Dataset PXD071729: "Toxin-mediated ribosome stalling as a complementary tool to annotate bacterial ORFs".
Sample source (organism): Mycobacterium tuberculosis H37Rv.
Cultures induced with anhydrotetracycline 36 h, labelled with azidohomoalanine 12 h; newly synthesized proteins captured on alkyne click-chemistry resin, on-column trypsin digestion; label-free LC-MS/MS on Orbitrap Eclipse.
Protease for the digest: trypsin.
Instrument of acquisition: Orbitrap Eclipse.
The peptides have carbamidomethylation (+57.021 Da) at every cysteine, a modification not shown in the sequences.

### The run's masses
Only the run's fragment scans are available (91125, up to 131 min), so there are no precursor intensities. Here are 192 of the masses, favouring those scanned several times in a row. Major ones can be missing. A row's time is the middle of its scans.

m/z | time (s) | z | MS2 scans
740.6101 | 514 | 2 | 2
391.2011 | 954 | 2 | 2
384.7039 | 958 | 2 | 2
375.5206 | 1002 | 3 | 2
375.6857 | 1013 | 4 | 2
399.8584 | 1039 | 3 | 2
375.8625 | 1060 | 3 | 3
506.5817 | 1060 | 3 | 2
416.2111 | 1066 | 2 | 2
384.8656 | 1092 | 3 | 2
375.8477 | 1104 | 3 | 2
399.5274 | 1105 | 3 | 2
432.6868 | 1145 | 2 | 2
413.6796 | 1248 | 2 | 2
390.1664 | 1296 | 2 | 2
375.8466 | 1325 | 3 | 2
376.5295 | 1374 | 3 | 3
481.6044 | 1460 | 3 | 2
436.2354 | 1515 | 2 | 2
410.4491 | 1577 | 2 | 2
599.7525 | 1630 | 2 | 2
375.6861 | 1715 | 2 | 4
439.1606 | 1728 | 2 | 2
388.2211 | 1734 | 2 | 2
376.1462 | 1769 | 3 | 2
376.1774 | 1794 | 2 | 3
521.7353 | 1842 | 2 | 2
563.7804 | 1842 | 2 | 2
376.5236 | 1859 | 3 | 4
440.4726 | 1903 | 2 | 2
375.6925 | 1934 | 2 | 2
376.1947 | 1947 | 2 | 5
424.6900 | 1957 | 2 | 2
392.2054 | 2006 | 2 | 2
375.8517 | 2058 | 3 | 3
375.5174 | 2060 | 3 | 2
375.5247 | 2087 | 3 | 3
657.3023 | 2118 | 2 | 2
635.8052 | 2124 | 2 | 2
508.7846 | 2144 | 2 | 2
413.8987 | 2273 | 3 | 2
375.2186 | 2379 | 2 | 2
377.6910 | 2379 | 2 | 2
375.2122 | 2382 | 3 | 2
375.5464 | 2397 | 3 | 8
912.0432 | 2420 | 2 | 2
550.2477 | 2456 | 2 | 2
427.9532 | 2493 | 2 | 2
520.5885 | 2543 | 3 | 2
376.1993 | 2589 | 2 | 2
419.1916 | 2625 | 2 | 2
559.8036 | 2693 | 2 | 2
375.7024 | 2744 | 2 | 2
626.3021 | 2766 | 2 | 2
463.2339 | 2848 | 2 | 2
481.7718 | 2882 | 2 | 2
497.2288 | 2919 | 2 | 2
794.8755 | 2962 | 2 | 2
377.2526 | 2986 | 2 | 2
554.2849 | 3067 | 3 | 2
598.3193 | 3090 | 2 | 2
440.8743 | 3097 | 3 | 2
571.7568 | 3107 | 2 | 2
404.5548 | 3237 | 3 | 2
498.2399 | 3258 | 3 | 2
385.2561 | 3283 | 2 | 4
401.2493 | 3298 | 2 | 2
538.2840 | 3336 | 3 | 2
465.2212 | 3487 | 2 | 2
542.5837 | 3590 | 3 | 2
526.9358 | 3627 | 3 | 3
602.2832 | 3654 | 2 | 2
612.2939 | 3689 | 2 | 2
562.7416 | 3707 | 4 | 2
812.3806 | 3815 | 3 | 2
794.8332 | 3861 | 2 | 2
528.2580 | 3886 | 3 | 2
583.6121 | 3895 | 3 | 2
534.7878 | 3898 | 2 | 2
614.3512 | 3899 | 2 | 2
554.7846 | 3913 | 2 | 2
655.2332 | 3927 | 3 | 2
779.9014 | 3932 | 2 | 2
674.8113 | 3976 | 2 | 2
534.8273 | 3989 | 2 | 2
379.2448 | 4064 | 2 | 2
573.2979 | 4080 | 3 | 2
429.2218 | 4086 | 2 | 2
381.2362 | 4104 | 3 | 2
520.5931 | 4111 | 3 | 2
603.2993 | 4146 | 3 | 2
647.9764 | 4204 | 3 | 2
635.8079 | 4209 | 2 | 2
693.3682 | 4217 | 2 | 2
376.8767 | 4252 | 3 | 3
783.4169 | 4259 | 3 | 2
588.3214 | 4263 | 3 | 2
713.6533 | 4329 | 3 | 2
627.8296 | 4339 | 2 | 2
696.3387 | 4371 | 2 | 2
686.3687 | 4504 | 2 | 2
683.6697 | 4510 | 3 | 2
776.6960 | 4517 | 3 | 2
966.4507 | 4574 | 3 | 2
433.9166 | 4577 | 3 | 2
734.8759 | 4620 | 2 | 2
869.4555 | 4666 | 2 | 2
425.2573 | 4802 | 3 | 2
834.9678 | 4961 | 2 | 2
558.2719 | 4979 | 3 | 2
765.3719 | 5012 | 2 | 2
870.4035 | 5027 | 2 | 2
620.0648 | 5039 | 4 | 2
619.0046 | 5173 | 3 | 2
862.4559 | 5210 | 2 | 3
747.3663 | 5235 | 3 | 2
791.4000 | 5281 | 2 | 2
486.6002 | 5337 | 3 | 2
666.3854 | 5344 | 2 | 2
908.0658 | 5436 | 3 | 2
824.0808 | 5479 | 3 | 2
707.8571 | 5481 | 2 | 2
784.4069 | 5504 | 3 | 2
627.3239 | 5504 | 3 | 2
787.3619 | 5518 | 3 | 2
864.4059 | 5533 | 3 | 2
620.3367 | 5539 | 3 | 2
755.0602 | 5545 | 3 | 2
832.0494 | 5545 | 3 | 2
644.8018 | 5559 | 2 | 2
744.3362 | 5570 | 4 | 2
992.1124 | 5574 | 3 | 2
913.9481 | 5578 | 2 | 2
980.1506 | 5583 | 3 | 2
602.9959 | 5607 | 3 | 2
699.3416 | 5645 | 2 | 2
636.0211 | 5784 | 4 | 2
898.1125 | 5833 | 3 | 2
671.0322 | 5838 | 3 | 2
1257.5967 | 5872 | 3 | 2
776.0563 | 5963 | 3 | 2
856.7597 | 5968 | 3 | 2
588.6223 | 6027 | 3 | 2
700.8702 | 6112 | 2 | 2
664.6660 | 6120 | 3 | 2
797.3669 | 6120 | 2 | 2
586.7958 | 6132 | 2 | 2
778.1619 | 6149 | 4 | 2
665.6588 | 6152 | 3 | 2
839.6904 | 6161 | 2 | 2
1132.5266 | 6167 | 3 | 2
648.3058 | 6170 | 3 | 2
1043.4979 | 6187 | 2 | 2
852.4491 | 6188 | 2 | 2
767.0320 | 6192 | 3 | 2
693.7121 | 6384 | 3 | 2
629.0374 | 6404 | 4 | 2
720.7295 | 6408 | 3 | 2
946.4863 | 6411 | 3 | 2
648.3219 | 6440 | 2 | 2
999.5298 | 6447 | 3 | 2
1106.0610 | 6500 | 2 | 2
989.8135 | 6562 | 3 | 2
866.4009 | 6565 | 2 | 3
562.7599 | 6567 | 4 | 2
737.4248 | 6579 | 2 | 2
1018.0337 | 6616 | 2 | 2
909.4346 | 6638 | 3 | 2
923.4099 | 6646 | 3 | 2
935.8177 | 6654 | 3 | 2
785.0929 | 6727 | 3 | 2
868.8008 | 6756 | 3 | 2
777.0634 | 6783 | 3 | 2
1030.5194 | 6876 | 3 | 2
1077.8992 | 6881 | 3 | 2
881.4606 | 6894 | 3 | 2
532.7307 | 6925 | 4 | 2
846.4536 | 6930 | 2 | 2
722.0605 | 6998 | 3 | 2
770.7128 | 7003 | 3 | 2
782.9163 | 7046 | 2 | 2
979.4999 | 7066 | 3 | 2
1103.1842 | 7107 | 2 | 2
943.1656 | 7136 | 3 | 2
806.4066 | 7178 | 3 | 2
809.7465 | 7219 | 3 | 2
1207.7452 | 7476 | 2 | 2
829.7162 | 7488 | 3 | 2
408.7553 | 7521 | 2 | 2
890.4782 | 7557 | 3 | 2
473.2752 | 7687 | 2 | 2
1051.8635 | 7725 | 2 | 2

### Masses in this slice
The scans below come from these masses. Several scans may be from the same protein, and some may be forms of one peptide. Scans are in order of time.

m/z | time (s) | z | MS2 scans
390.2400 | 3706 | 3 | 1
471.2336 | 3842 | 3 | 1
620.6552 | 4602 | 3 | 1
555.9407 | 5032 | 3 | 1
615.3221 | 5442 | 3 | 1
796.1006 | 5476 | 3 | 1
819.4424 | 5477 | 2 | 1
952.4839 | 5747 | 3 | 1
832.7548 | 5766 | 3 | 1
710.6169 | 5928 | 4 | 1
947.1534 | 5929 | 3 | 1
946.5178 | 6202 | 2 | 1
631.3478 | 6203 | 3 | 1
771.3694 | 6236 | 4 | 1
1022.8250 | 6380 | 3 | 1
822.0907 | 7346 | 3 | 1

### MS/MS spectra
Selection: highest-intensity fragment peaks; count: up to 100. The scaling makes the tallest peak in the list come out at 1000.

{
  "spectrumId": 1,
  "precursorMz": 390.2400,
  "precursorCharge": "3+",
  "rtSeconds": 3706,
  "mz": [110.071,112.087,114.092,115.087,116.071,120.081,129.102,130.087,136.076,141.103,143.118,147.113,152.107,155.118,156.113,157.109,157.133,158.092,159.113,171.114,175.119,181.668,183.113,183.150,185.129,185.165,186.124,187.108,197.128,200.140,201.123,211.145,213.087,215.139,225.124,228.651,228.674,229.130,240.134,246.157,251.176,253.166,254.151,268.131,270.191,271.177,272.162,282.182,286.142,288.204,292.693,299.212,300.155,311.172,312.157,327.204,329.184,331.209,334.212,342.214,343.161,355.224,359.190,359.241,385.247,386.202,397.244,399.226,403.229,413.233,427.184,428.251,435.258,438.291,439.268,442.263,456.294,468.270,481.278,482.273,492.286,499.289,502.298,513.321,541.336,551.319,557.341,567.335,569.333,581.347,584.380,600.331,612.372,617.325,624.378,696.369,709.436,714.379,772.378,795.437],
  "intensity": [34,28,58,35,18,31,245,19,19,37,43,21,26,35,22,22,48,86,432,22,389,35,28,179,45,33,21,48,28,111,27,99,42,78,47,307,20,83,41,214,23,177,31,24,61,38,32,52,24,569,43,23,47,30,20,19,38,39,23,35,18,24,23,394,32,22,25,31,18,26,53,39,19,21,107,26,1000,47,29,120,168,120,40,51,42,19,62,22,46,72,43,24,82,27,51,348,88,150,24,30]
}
Rank 1: AKELGLTPLAR (99%)
Source protein: Probable beta-ketoacyl CoA thiolase FadA3 (fadA3, O53422)
Marked peaks: {"y4+": 456.294, "y3+": 359.241, "y1+": 175.119, "y4++": 228.651, "y2+": 246.157, "internal PL-CO": 183.150, "b5+": 499.289, "b2+": 200.140, "y4-NH3+": 439.268, "internal PL": 211.145, "y7-H2O+": 709.436, "y1-NH3+": 158.092, "y2-NH3+": 229.130, "b6+": 612.372, "internal LT": 215.139, "y5+": 557.341, "internal PLA": 282.182, "internal LA-CO": 157.133, "internal ELG": 300.155, "internal LA": 185.129, "internal LG-CO": 143.118, "a6+": 584.380, "internal KELG": 428.251, "b3+": 329.184, "y3-NH3+": 342.214, "internal GLT": 272.162, "internal LGLT": 385.247, "internal GLT-H2O": 254.151, "b3-H2O+": 311.172, "b5-H2O+": 481.278, "b2-NH3+": 183.113, "internal LT-H2O": 197.128, "imm R-NH3": 112.087, "b4+": 442.263, "y7-H2O++": 355.224, "y1-H2O+": 157.109, "internal LG": 171.114, "b3-NH3+": 312.157, "y6-NH3++": 327.204}
Probably mixed in: SVLRPDVDLR, 3+, precursor 390.56. Ions: b2+ 187.108, y2+ 288.204, y3+ 403.229, y4+ 502.298, y5+ 617.325, y6+ 714.379

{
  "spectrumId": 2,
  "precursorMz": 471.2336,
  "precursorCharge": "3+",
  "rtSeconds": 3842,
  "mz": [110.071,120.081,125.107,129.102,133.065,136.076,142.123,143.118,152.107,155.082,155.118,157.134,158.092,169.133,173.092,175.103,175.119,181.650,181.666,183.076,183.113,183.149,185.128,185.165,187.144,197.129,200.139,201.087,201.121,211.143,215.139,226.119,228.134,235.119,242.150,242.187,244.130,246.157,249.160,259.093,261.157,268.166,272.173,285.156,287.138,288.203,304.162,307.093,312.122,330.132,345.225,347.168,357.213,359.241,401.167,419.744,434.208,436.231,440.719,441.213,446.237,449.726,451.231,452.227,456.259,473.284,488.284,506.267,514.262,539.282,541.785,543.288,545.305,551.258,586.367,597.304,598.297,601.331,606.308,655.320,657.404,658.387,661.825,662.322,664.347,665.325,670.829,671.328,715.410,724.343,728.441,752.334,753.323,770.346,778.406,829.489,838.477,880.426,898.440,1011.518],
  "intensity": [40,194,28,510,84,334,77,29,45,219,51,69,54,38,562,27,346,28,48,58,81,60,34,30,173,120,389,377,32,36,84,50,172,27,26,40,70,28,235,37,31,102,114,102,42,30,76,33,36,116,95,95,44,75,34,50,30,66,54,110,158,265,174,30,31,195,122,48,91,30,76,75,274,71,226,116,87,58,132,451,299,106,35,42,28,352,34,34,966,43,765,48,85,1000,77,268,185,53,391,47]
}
Rank 1: AEEAIKN[Deamidated]GFFER (99%)
Source protein: Probable beta-ketoacyl CoA thiolase FadA3 (fadA3, O53422)
Marked peaks: {"y6+": 770.346, "a2+": 173.092, "y5+": 655.320, "y7+": 898.440, "b2+": 201.087, "y1+": 175.119, "y7++": 449.726, "imm F": 120.081, "y3+": 451.231, "y10++": 606.308, "b3+": 330.132, "y10-H2O++": 597.304, "y7-NH3++": 441.213, "y4+": 598.297, "y6-NH3+": 753.323, "y9++": 541.785, "y2+": 304.162, "b2-H2O+": 183.076, "y7-H2O++": 440.719, "y1-NH3+": 158.092, "y7-H2O+": 880.426, "y3++": 226.119, "y6-H2O+": 752.334, "y8++": 506.267, "y8+": 1011.518, "internal IKN[Deamidated]": 357.213, "y2-NH3+": 287.138, "y11-NH3++": 662.322, "b3-H2O+": 312.122, "y11-H2O++": 661.825, "b4+": 401.167, "y11++ M+1": 671.328, "y11++": 670.829, "y3-NH3+": 434.208}

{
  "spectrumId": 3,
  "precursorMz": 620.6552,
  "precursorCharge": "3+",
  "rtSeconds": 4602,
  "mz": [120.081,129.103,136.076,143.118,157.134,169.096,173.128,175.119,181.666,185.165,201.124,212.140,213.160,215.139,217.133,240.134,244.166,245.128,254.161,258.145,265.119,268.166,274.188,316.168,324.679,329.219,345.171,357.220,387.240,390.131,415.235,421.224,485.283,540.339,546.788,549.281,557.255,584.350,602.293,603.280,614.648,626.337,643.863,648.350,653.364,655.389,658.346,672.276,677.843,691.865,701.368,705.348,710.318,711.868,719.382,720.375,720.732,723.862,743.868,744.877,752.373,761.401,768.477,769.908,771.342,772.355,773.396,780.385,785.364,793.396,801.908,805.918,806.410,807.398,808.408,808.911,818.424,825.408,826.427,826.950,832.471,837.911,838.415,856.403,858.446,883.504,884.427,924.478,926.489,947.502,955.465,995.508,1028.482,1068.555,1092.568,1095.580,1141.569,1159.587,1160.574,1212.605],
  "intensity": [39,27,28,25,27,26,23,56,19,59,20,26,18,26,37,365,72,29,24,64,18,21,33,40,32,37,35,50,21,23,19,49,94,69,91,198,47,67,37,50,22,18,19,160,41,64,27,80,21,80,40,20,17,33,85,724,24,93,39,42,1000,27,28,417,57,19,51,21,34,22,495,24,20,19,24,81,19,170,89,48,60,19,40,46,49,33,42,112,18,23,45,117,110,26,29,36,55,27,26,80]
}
Rank 1: GSLVGMRPDDLAVQM[Oxidation]VR (99%)
Source protein: Probable beta-ketoacyl CoA thiolase FadA3 (fadA3, O53422)
Marked peaks: {"y13++": 752.373, "b14++": 720.375, "y14++": 801.908, "y14-CH4SO++": 769.908, "b3-H2O+": 240.134, "y4+": 549.281, "y5+": 648.350, "b10+": 1028.482, "y4-CH4SO+": 485.283, "y12++": 723.862, "y6+": 719.382, "y12-CH4SO++": 691.865, "b12+": 1212.605, "y5-CH4SO+": 584.350, "y6-CH4SO+": 655.389, "b3+": 258.145, "y7+": 832.471, "internal LV-CO": 185.165, "y1+": 175.119, "b11+": 1141.569, "y3+": 421.224, "y15++": 858.446, "y5-NH3++": 316.168, "b7+": 701.368, "y13-NH3++": 743.868, "y10-CH4SO+": 1095.580, "internal GMR": 345.171, "b15-NH3++": 785.364, "y8-CH4SO+": 883.504, "y2+": 274.188, "y5++": 324.679, "y7-CH4SO+": 768.477, "y11++": 658.346, "y10+": 1159.587, "internal RP": 254.161, "internal SL-CO": 173.128, "y8+": 947.502, "y14-NH3++": 793.396, "precursor-H2O+++": 614.648, "internal SL": 201.124, "internal LV": 213.160}

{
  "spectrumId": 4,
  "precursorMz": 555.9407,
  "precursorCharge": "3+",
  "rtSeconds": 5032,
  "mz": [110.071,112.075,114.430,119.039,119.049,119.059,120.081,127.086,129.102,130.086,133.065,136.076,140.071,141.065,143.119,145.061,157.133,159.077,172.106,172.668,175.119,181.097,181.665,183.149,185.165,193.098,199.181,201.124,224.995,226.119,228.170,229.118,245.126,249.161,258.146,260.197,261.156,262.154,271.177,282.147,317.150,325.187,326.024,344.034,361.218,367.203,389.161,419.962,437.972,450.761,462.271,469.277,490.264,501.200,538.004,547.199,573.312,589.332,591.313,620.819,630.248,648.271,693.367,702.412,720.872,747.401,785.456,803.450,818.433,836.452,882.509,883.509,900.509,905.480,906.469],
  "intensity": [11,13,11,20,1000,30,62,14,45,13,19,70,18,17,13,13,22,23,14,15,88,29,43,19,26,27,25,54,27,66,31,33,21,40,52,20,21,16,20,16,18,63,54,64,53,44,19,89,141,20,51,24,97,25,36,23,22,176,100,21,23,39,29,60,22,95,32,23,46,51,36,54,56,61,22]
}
Rank 1: AGEGDAFISAGVETVSR (99%)
Source protein: Probable beta-ketoacyl CoA thiolase FadA3 (fadA3, O53422)
Marked peaks: {"y5+": 591.313, "y7+": 747.401, "y1+": 175.119, "imm F": 120.081, "y9+": 905.480, "y3+": 361.218, "y4+": 462.271, "y8+": 818.433, "b7+": 648.271, "b6+": 501.200, "b7-H2O+": 630.248, "y5-H2O+": 573.312, "y2-NH3+": 245.126, "y2+": 262.154, "y3-H2O++": 172.106}

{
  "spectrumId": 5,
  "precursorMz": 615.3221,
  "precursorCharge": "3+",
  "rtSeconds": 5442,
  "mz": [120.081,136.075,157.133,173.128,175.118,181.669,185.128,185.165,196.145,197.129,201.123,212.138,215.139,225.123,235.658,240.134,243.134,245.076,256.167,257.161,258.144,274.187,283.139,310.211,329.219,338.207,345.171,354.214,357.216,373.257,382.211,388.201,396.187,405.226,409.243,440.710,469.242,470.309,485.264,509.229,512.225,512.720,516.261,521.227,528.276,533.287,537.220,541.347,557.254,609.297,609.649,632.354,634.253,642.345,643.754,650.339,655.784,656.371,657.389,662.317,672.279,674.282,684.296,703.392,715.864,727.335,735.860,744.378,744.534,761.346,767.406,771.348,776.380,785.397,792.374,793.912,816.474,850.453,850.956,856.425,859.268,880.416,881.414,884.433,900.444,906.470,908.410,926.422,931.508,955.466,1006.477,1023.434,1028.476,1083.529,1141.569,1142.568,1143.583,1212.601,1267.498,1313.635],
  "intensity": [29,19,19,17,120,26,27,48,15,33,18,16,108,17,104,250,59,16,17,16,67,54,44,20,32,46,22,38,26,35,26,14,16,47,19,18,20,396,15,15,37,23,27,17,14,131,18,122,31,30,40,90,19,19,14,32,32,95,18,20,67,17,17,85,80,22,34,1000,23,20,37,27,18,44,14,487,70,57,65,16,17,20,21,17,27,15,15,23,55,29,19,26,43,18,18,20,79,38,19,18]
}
Relative to scan 3, the neutral mass is about 16.00 Da lighter. The peaks in common include scan 3's b3+, b10+, b11+, b12+, y1+ and y2+. Moved by the same mass: that scan's y3+ to 405.226, y4+ to 533.287, y5+ to 632.354, y6+ to 703.392, y7+ to 816.474.
Rank 1: GSLVGMRPDDLAVQMVR (99%)
Source protein: Probable beta-ketoacyl CoA thiolase FadA3 (fadA3, O53422)
Marked peaks: {"y13++": 744.378, "y14++": 793.912, "b3-H2O+": 240.134, "y4+": 533.287, "y1+": 175.118, "y5+": 632.354, "y6+": 703.392, "y12++": 715.864, "y10+": 1143.583, "y7+": 816.474, "b3+": 258.144, "y15++ M+1": 850.956, "y15++": 850.453, "y8+": 931.508, "y2+": 274.187, "y3+": 405.226, "y14-NH3++": 785.397, "b10+": 1028.476, "precursor-NH3+++": 609.649, "b12+": 1212.601, "y13-NH3++": 735.860, "y11++": 650.339, "a4+": 329.219, "internal LA": 185.128, "y4-NH3+": 516.261, "b4+": 357.216, "internal GMR": 345.171, "b11+ M+1": 1142.568, "internal LA-CO": 157.133, "b11+": 1141.569, "internal SL": 201.123, "internal SL-CO": 173.128, "y2-NH3+": 257.161, "y3-NH3+": 388.201}

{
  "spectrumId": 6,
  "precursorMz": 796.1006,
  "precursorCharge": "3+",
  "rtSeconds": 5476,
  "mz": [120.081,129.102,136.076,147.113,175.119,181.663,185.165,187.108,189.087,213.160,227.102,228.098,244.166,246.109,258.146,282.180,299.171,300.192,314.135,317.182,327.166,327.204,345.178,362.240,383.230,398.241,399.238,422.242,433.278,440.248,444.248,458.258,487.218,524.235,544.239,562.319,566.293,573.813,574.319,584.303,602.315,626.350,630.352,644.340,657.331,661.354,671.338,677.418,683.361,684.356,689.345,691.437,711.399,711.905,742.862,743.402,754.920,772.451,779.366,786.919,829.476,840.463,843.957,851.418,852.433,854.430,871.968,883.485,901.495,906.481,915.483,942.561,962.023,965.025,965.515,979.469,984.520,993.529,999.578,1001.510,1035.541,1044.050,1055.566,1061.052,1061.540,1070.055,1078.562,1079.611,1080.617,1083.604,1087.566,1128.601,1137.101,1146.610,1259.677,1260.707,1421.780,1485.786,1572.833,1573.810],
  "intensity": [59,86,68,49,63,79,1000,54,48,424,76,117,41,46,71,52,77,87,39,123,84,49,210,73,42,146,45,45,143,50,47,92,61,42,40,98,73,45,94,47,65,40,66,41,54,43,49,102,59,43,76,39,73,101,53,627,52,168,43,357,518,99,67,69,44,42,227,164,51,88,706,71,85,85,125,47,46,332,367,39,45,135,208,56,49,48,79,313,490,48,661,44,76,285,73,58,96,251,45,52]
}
Rank 1: IVSTGVSGLSPEIM[Oxidation]GLGPIEASKK (99%)
Source protein: Probable beta-ketoacyl CoA thiolase FadA3 (fadA3, O53422)
Marked peaks: {"a2+": 185.165, "y18++": 915.483, "y22++": 1087.566, "y14++": 743.402, "y8+": 829.476, "b2+": 213.160, "y10+": 999.578, "y15++": 786.919, "y20++": 993.529, "y11+": 1146.610, "y14+": 1485.786, "y17++": 871.968, "internal VSTG": 345.178, "y22-CH4SO++": 1055.566, "y7+": 772.451, "b10-H2O+": 883.485, "y4+": 433.278, "y21++": 1044.050, "internal STG-H2O": 228.098, "y14-CH4SO++ M+1": 711.905, "y5+": 562.319, "b5+": 458.258, "y18-H2O++": 906.481, "b3+": 300.192, "y1-H2O+": 129.102, "y19++": 965.025, "y22-H2O++": 1078.562, "y23++": 1137.101, "internal PE": 227.102, "y14-CH4SO++": 711.399, "y3+": 362.240, "internal TGV": 258.146, "y9+": 942.561, "y12++": 630.352, "internal PEIM[Oxidation]": 487.218, "b8-H2O+": 683.361, "internal VS": 187.108, "internal PEIM[Oxidation]GL": 657.331, "y15-CH4SO++": 754.920, "b3-H2O+": 282.180, "b10+": 901.495, "b5-H2O+": 440.248, "y1+": 147.113, "internal ST": 189.087, "y20-H2O++": 984.520, "internal STG": 246.109, "y15+": 1572.833, "y21-NH3++": 1035.541, "y11++": 573.813, "y11-H2O+": 1128.601, "b4-H2O+": 383.230, "internal PEIM[Oxidation]G": 544.239, "b7-H2O+": 626.350, "internal SPE": 314.135}

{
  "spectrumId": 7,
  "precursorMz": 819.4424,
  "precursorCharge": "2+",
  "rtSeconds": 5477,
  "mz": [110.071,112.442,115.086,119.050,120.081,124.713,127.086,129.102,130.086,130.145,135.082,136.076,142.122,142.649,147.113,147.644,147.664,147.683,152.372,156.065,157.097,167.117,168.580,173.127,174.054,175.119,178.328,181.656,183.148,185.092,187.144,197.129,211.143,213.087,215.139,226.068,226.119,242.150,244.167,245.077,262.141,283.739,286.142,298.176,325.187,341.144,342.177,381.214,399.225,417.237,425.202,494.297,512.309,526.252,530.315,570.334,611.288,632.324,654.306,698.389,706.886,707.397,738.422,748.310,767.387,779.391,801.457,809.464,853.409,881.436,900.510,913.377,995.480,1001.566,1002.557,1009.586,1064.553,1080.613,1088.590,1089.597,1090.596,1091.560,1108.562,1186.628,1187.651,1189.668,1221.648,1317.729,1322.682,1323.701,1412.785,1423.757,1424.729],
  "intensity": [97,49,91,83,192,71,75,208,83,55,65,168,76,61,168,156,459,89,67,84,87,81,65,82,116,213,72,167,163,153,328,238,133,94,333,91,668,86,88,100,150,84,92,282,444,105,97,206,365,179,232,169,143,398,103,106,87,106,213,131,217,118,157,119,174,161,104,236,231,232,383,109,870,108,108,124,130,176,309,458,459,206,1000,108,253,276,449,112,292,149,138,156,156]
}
Rank 1: ITTTLLNNLQTYDK (99%)
Source protein: Probable beta-ketoacyl CoA thiolase FadA3 (fadA3, O53422)
Marked peaks: {"y9+": 1108.562, "y8+": 995.480, "y10+": 1221.648, "y4+": 526.252, "b4-H2O+": 399.225, "b2+": 215.139, "a2+": 187.144, "y11+": 1322.682, "b3-H2O+": 298.176, "b2-H2O+": 197.129, "y3+": 425.202, "y7+": 881.436, "y5+": 654.306, "y1-H2O+": 129.102, "b4+": 417.237, "y6+": 767.387, "y1+": 147.113, "imm Y": 136.076, "y12+": 1423.757, "y2+": 262.141, "b5-H2O+": 512.309, "b5+": 530.315, "internal LNN": 342.177, "y1-NH3+": 130.086}

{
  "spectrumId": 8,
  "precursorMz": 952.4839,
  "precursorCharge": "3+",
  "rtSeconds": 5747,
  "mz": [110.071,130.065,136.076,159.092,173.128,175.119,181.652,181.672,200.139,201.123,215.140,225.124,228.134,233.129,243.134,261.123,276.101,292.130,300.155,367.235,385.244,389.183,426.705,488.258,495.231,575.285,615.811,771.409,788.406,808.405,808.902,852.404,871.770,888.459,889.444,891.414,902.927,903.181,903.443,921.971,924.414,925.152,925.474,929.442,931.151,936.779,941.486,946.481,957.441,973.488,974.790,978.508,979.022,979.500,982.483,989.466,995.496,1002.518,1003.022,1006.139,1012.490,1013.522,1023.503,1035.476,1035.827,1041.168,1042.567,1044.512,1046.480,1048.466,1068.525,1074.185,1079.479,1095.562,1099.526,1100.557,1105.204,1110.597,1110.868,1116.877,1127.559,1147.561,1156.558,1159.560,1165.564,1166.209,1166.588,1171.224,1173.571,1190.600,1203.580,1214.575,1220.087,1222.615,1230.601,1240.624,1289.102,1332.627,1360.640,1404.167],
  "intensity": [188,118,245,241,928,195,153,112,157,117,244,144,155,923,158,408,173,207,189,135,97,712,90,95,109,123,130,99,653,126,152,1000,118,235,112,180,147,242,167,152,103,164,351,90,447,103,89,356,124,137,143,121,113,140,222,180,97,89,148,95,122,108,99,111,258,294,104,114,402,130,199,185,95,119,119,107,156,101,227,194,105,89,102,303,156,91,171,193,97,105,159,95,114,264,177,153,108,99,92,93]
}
Rank 1: ELGIDEDKLNISGGAIALGHPFGM[Oxidation]TGAR (90%)
Source protein: Probable beta-ketoacyl CoA thiolase FadA3 (fadA3, O53422)
Marked peaks: {"y8+": 852.404, "y8-CH4SO+": 788.406, "precursor-CH4SO+++": 931.151, "y10+": 1046.480, "precursor-H2O+++": 946.481, "b19-NH3++": 925.474, "y11+": 1159.560, "b11-H2O+": 1222.615, "a2+": 215.140, "y10-CH4SO+": 982.483, "y1+": 175.119, "b3+": 300.155, "imm H": 110.071, "y9+": 989.466, "y12+": 1230.601, "b2+": 243.134, "b11+": 1240.624, "y17++ M+1": 808.902, "y19++": 921.971, "b20++ M+1": 1003.022, "b2-H2O+": 225.124, "y12++": 615.811, "y17++": 808.405, "y20++": 978.508, "y26+++": 871.770, "y9++": 495.231, "b9+": 1013.522, "b10+": 1127.559, "y21++": 1042.567, "b9-H2O+": 995.496, "y8++": 426.705, "b20++": 1002.518}

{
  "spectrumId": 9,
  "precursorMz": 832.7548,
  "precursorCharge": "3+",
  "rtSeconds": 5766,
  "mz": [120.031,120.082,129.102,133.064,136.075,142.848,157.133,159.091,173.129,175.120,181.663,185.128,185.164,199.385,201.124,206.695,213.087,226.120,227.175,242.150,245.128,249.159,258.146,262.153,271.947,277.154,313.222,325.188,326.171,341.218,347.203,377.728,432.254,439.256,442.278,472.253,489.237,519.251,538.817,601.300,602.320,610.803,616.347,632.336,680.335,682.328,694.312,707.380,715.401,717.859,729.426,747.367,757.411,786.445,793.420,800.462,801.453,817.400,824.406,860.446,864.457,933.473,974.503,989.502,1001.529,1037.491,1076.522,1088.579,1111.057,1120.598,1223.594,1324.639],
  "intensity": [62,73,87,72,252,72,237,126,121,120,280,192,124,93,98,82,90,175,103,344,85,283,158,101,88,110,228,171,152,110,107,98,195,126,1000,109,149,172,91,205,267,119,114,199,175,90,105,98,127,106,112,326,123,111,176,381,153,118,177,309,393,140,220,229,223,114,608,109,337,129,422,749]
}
Rank 1: LPDIYIAM[Oxidation]GQTAENVAIM[Oxidation]TGISR (99%)
Source protein: Probable beta-ketoacyl CoA thiolase FadA3 (fadA3, O53422)
Marked peaks: {"y8+": 864.457, "y8-CH4SO+": 800.462, "b5+": 602.320, "imm Y": 136.075, "y4+": 432.254, "y7+": 793.420, "y6+": 680.335, "y5-H2O++": 258.146, "b3+": 326.171, "b8+": 933.473, "b6+": 715.401, "b4+": 439.256, "y1+": 175.120, "y7-CH4SO+": 729.426, "b7+": 786.445, "y2+": 262.153, "y2-NH3+": 245.128}
Probably mixed in: ALGVTFSEIDIGDTAR, 2+, precursor 832.93. Ions: b2+ 185.128, b3+ 242.150, b4+ 341.218, y3+ 347.203, y5+ 519.251, y6+ 632.336, y7+ 747.367, y8+ 860.446, y10+ 1076.522, y11+ 1223.594, y12+ 1324.639

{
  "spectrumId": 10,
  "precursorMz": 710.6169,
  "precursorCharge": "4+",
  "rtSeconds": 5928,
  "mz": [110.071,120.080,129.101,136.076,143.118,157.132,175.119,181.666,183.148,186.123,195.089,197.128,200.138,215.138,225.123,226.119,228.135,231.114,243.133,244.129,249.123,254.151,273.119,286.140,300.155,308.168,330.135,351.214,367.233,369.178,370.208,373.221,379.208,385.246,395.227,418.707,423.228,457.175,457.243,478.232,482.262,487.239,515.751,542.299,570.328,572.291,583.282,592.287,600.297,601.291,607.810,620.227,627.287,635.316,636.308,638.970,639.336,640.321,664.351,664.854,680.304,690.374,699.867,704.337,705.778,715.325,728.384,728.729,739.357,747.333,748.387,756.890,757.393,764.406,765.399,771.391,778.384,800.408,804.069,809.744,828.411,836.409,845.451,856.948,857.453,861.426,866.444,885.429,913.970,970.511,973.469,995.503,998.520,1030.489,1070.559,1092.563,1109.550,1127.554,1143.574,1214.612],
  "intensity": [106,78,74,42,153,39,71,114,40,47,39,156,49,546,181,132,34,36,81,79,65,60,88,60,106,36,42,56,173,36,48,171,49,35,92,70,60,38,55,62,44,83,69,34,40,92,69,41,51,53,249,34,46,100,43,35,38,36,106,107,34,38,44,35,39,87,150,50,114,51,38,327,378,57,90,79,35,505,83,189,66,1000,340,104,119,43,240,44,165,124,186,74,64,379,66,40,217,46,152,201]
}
Against scan 8, the neutral mass is about 15.99 Da lighter. The peaks in common include scan 8's b2+, b3+, b10+ and y1+. Moved by the same mass, divided by the ion's charge: that scan's y8+ to 836.409, y8++ to 418.707, y9+ to 973.469, y9++ to 487.239, y10+ to 1030.489.
Rank 1: ELGIDEDKLNISGGAIALGHPFGMTGAR (99%)
Source protein: Probable beta-ketoacyl CoA thiolase FadA3 (fadA3, O53422)
Marked peaks: {"y8+": 836.409, "a2+": 215.138, "y17++": 800.408, "y10+": 1030.489, "y12++": 607.810, "y26+++": 866.444, "b10-H2O+": 1109.550, "y12+": 1214.612, "y24+++": 809.744, "y9+": 973.469, "b2-H2O+": 225.123, "y19++": 913.970, "y11+": 1143.574, "y15++": 728.384, "y20++": 970.511, "y18++ M+1": 857.453, "y7+": 739.357, "b3+": 300.155, "imm H": 110.071, "y18++": 856.948, "y11++": 572.291, "b4-H2O+": 395.227, "internal SGGA": 273.119, "y9++": 487.239, "b2+": 243.133, "internal DK": 244.129, "imm F": 120.080, "b9-H2O+": 995.503, "y1+": 175.119, "y8++": 418.707, "y10++": 515.751, "y9-H2O++": 478.232, "internal GID": 286.140, "internal LN-CO": 200.138, "internal ALGH": 379.208, "b10+": 1127.554, "y14++": 699.867, "y6+": 592.287, "internal GH": 195.089, "internal LN": 228.135}

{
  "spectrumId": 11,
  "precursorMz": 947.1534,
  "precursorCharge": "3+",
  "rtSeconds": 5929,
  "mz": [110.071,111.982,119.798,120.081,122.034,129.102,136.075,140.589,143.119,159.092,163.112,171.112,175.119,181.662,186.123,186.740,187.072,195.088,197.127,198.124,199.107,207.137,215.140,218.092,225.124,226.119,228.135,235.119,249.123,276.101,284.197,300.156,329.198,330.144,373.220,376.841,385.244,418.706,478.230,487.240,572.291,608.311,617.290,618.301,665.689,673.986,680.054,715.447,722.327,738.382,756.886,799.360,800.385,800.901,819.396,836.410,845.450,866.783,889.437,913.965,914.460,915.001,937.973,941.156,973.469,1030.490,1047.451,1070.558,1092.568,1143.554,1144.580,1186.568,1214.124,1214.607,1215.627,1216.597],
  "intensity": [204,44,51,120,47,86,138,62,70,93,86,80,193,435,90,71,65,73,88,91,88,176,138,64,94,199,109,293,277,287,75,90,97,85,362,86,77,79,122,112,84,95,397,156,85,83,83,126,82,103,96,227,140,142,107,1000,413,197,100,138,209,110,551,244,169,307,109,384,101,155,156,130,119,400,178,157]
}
The same neutral mass as scan 10, in a different charge state and at about the same time. Recurring here: that scan's y8++, y9+, y9++, y10+, y11+, y11++, y12+ and y19++.
Rank 1: ELGIDEDKLNISGGAIALGHPFGMTGAR (90%)
Source protein: Probable beta-ketoacyl CoA thiolase FadA3 (fadA3, O53422)
Marked peaks: {"y8+": 836.410, "y12+": 1214.607, "y10+": 1030.490, "precursor-H2O+++": 941.156, "y19++ M+1": 914.460, "imm H": 110.071, "y1+": 175.119, "y9+": 973.469, "b23-NH3++": 1144.580, "y11+": 1143.554, "y19++": 913.965, "a2+": 215.140, "y9-H2O++": 478.230, "imm F": 120.081, "y24++": 1214.124, "y9++": 487.240, "y8-NH3+": 819.396, "b15++": 756.886, "b2-H2O+": 225.124, "b3+": 300.156, "y11++": 572.291, "y7-NH3+": 722.327, "y8++": 418.706, "internal LGI": 284.197}

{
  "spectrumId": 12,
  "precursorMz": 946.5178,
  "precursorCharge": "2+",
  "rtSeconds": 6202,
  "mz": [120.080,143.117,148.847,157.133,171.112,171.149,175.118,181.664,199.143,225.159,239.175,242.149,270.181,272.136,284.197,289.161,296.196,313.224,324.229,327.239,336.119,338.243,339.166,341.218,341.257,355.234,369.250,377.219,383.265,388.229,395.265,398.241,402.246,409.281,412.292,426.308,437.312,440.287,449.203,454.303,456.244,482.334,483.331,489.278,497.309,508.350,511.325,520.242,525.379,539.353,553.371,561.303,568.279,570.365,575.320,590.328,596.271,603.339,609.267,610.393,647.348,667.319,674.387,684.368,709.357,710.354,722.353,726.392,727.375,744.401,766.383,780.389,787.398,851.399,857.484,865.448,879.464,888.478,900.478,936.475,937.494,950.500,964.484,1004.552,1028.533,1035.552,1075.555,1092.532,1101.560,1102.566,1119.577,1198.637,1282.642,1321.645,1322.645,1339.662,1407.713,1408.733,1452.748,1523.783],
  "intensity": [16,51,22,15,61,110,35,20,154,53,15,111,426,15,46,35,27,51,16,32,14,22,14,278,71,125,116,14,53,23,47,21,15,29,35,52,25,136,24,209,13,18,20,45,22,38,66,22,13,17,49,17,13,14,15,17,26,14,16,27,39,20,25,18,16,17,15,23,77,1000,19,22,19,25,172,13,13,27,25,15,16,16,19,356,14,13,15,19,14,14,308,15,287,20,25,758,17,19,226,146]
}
Rank 1: VVAVALGYDFLPGTTVNR (99%)
Source protein: Probable beta-ketoacyl CoA thiolase FadA3 (fadA3, O53422)
Marked peaks: {"y7+": 744.401, "y12+": 1339.662, "b3+": 270.181, "y9+": 1004.552, "y10+": 1119.577, "y11+": 1282.642, "internal VAVA": 341.218, "y13+": 1452.748, "y8+": 857.484, "b2+": 199.143, "y14+": 1523.783, "b5+": 440.287, "internal AVAL": 355.234, "b4+": 369.250, "internal AVA": 242.149, "a2+": 171.149, "y7-NH3+": 727.375, "a4+": 341.257, "internal VA": 171.112, "internal VA-CO": 143.117, "b6+": 553.371, "internal VAL": 284.197, "y4+": 489.278, "y6+": 647.348, "a5+": 412.292, "y1+": 175.118, "y2+": 289.161, "b9+": 888.478, "b7+": 610.393, "y12-NH3+": 1322.645, "internal LGYD": 449.203, "y7-H2O+": 726.392, "y3+": 388.229, "y12-H2O+": 1321.645, "y5+": 590.328, "imm F": 120.080, "y2-NH3+": 272.136, "internal GYD": 336.119, "y10-H2O+ M+1": 1102.566, "y10-H2O+": 1101.560, "internal PGTTV": 456.244, "a6+": 525.379, "b10+": 1035.552}

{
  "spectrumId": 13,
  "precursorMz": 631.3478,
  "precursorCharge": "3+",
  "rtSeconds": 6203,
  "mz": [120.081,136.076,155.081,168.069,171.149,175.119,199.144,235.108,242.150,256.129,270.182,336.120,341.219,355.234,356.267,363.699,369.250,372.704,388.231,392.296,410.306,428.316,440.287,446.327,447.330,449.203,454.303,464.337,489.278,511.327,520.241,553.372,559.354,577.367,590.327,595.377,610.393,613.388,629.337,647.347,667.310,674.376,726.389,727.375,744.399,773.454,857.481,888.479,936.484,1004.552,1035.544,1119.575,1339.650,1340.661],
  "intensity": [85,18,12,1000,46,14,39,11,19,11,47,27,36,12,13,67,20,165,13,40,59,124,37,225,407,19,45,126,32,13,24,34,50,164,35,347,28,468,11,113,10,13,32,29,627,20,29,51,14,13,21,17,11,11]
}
The same neutral mass as scan 12, at another charge and at about the same time. Shared peaks include that scan's y3+, y4+, y5+, y6+, y7+, y8+, y9+ and y10+.
Rank 1: VVAVALGYDFLPGTTVNR (99%)
Source protein: Probable beta-ketoacyl CoA thiolase FadA3 (fadA3, O53422)
Marked peaks: {"y7+": 744.399, "y7++": 372.704, "y6+": 647.347, "imm F": 120.081, "y7-H2O++": 363.699, "b9+": 888.479, "b3+": 270.182, "a2+": 171.149, "b2+": 199.144, "b5+": 440.287, "internal VAVA": 341.219, "y5+": 590.327, "b6+": 553.372, "y4+": 489.278, "y7-H2O+": 726.389, "y7-NH3+": 727.375, "y8+": 857.481, "b7+": 610.393, "internal GYD": 336.120, "b10+": 1035.544, "b4+": 369.250, "b8+": 773.454, "internal AVA": 242.150, "internal LGYD": 449.203, "imm Y": 136.076, "y10+": 1119.575, "y1+": 175.119, "y3+": 388.231, "y9+": 1004.552, "internal AVAL": 355.234, "internal PGT": 256.129, "y6-H2O+": 629.337}

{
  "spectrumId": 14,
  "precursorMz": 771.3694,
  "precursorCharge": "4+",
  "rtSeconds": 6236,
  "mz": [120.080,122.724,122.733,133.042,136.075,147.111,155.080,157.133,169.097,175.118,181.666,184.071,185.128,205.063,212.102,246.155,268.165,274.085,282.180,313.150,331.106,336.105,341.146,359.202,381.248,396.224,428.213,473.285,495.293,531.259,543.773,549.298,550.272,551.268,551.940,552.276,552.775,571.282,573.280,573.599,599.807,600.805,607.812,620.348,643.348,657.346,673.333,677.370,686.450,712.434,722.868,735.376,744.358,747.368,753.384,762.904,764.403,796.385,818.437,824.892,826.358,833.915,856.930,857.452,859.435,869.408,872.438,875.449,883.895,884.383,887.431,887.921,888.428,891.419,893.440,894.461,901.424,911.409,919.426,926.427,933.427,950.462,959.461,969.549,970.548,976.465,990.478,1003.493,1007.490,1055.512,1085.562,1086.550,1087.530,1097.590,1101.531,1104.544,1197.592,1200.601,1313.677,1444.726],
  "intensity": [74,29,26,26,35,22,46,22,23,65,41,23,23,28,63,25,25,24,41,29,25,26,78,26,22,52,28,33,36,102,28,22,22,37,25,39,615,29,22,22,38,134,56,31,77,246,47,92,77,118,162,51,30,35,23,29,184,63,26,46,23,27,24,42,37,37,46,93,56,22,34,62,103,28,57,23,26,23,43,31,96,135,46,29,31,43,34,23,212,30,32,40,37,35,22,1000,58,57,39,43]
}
Rank 1: VPALNPHQIDDLMM[Oxidation]GCGLPGGESGFNIAR (98%)
Source protein: Probable beta-ketoacyl CoA thiolase FadA3 (fadA3, O53422)
Marked peaks: {"y11+": 1104.544, "y11++": 552.775, "b12++": 657.346, "y10+": 1007.490, "y7+": 764.403, "b13++": 722.868, "y9+": 950.462, "b11++": 600.805, "b17++": 933.427, "y8-H2O+": 875.449, "y6+": 677.370, "internal PGGE": 341.146, "imm F": 120.080, "y1+": 175.118, "internal NP": 212.102, "b14++": 796.385, "b11+": 1200.601, "y8+": 893.440, "internal PALN": 396.224, "internal PG": 155.080, "b15++": 824.892, "b13+": 1444.726, "b8+": 857.452, "internal PAL": 282.180, "y11-H2O+": 1086.550, "b12+": 1313.677, "y11-NH3+": 1087.530, "b5+": 495.293, "y7-NH3+": 747.368, "y10-NH3+": 990.478, "y4+": 473.285, "b10+": 1085.562, "y5+": 620.348, "b9+": 970.548, "y11-H2O++": 543.773, "internal M[Oxidation]G": 205.063, "y25+++": 901.424, "imm C(cam)": 133.042, "internal MM[Oxidation]G": 336.105, "y2+": 246.155, "b3+": 268.165, "internal PA": 169.097, "internal AL": 185.128, "internal AL-CO": 157.133, "b4+": 381.248}

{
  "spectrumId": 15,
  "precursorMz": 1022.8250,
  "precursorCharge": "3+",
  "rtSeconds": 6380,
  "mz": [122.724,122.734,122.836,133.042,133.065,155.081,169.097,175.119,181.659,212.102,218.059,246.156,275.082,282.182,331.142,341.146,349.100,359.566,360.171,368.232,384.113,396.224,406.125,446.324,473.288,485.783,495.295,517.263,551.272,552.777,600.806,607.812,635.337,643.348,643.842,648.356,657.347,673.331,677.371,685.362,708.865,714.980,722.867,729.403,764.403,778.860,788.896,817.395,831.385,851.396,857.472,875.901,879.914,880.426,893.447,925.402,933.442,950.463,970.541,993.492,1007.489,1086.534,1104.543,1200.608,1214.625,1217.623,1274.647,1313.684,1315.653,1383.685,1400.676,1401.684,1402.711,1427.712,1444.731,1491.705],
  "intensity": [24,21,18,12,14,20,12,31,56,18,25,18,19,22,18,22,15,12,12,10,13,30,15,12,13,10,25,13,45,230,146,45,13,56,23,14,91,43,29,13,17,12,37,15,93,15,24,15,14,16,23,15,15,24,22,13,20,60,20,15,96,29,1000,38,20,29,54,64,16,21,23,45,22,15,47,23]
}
Compared with scan 14, the neutral mass is about 16.00 Da lighter. The peaks in common include that scan's y4+, y6+, y7+, y8+, y9+, y10+, y11+ and y11++.
Rank 1: VPALNPHQIDDLMMGCGLPGGESGFNIAR (99%)
Source protein: Probable beta-ketoacyl CoA thiolase FadA3 (fadA3, O53422)
Marked peaks: {"y11+": 1104.543, "y11++": 552.777, "b11++": 600.806, "y10+": 1007.489, "y7+": 764.403, "b12++": 657.347, "b12+": 1313.684, "y9+": 950.463, "y13+": 1274.647, "b13+": 1444.731, "b11+": 1200.608, "b13++": 722.867, "y1+": 175.119, "internal PALN": 396.224, "y12+": 1217.623, "y11-H2O+": 1086.534, "y6+": 677.371, "internal GC": 218.059, "b5+": 495.295, "y15+": 1491.705, "b8+": 857.472, "internal PGGE": 341.146, "internal PAL": 282.182, "y8+": 893.447, "b9+": 970.541, "internal PG": 155.081, "y9-NH3+": 933.442, "internal GCG": 275.082, "internal CGL": 331.142, "y2+": 246.156, "internal NP": 212.102, "b13-NH3+": 1427.712, "b7+": 729.403, "internal MGC": 349.100, "y4+": 473.288, "internal PA": 169.097, "imm C(cam)": 133.042, "b9++": 485.783}

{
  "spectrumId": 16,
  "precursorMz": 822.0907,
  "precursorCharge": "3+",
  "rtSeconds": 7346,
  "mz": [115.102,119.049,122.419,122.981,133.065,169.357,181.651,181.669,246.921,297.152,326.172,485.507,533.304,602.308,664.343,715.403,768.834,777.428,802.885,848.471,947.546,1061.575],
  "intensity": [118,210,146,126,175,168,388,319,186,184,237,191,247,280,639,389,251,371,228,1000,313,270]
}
Rank 1: LPDIYIAMGQTAENVAIMTGISR (90%)
Source protein: Probable beta-ketoacyl CoA thiolase FadA3 (fadA3, O53422)
Marked peaks: {"y8+": 848.471, "y6+": 664.343, "b6+": 715.403, "y7+": 777.428, "y9+": 947.546, "y10+": 1061.575, "y5+": 533.304, "b3+": 326.172}

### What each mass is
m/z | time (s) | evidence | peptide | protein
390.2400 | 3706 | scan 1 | AKELGLTPLAR | fadA3
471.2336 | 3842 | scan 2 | AEEAIKN[Deamidated]GFFER | fadA3
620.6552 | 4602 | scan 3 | GSLVGMRPDDLAVQM[Oxidation]VR | fadA3
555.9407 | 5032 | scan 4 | AGEGDAFISAGVETVSR | fadA3
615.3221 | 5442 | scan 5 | GSLVGMRPDDLAVQMVR | fadA3
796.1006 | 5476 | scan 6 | IVSTGVSGLSPEIM[Oxidation]GLGPIEASKK | fadA3
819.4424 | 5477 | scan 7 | ITTTLLNNLQTYDK | fadA3
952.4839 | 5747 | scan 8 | ELGIDEDKLNISGGAIALGHPFGM[Oxidation]TGAR | fadA3
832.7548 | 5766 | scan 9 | LPDIYIAM[Oxidation]GQTAENVAIM[Oxidation]TGISR | fadA3
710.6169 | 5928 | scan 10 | ELGIDEDKLNISGGAIALGHPFGMTGAR | fadA3
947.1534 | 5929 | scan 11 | ELGIDEDKLNISGGAIALGHPFGMTGAR | fadA3
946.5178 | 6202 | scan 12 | VVAVALGYDFLPGTTVNR | fadA3
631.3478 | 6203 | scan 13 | VVAVALGYDFLPGTTVNR | fadA3
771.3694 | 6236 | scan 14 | VPALNPHQIDDLMM[Oxidation]GCGLPGGESGFNIAR | fadA3
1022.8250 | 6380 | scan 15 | VPALNPHQIDDLMMGCGLPGGESGFNIAR | fadA3
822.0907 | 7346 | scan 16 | LPDIYIAMGQTAENVAIMTGISR | fadA3

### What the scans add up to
- Scans 1, 2, 3, 4, 5, 6, 7, 8, 9, 10, 11, 12, 13, 14, 15 and 16: 10 peptides of Probable beta-ketoacyl CoA thiolase FadA3 (fadA3, O53422). These scans cover residues 20-36, 42-88, 106-122, 165-187, 201-212, 276-310 and 341-382 of its 405 residues.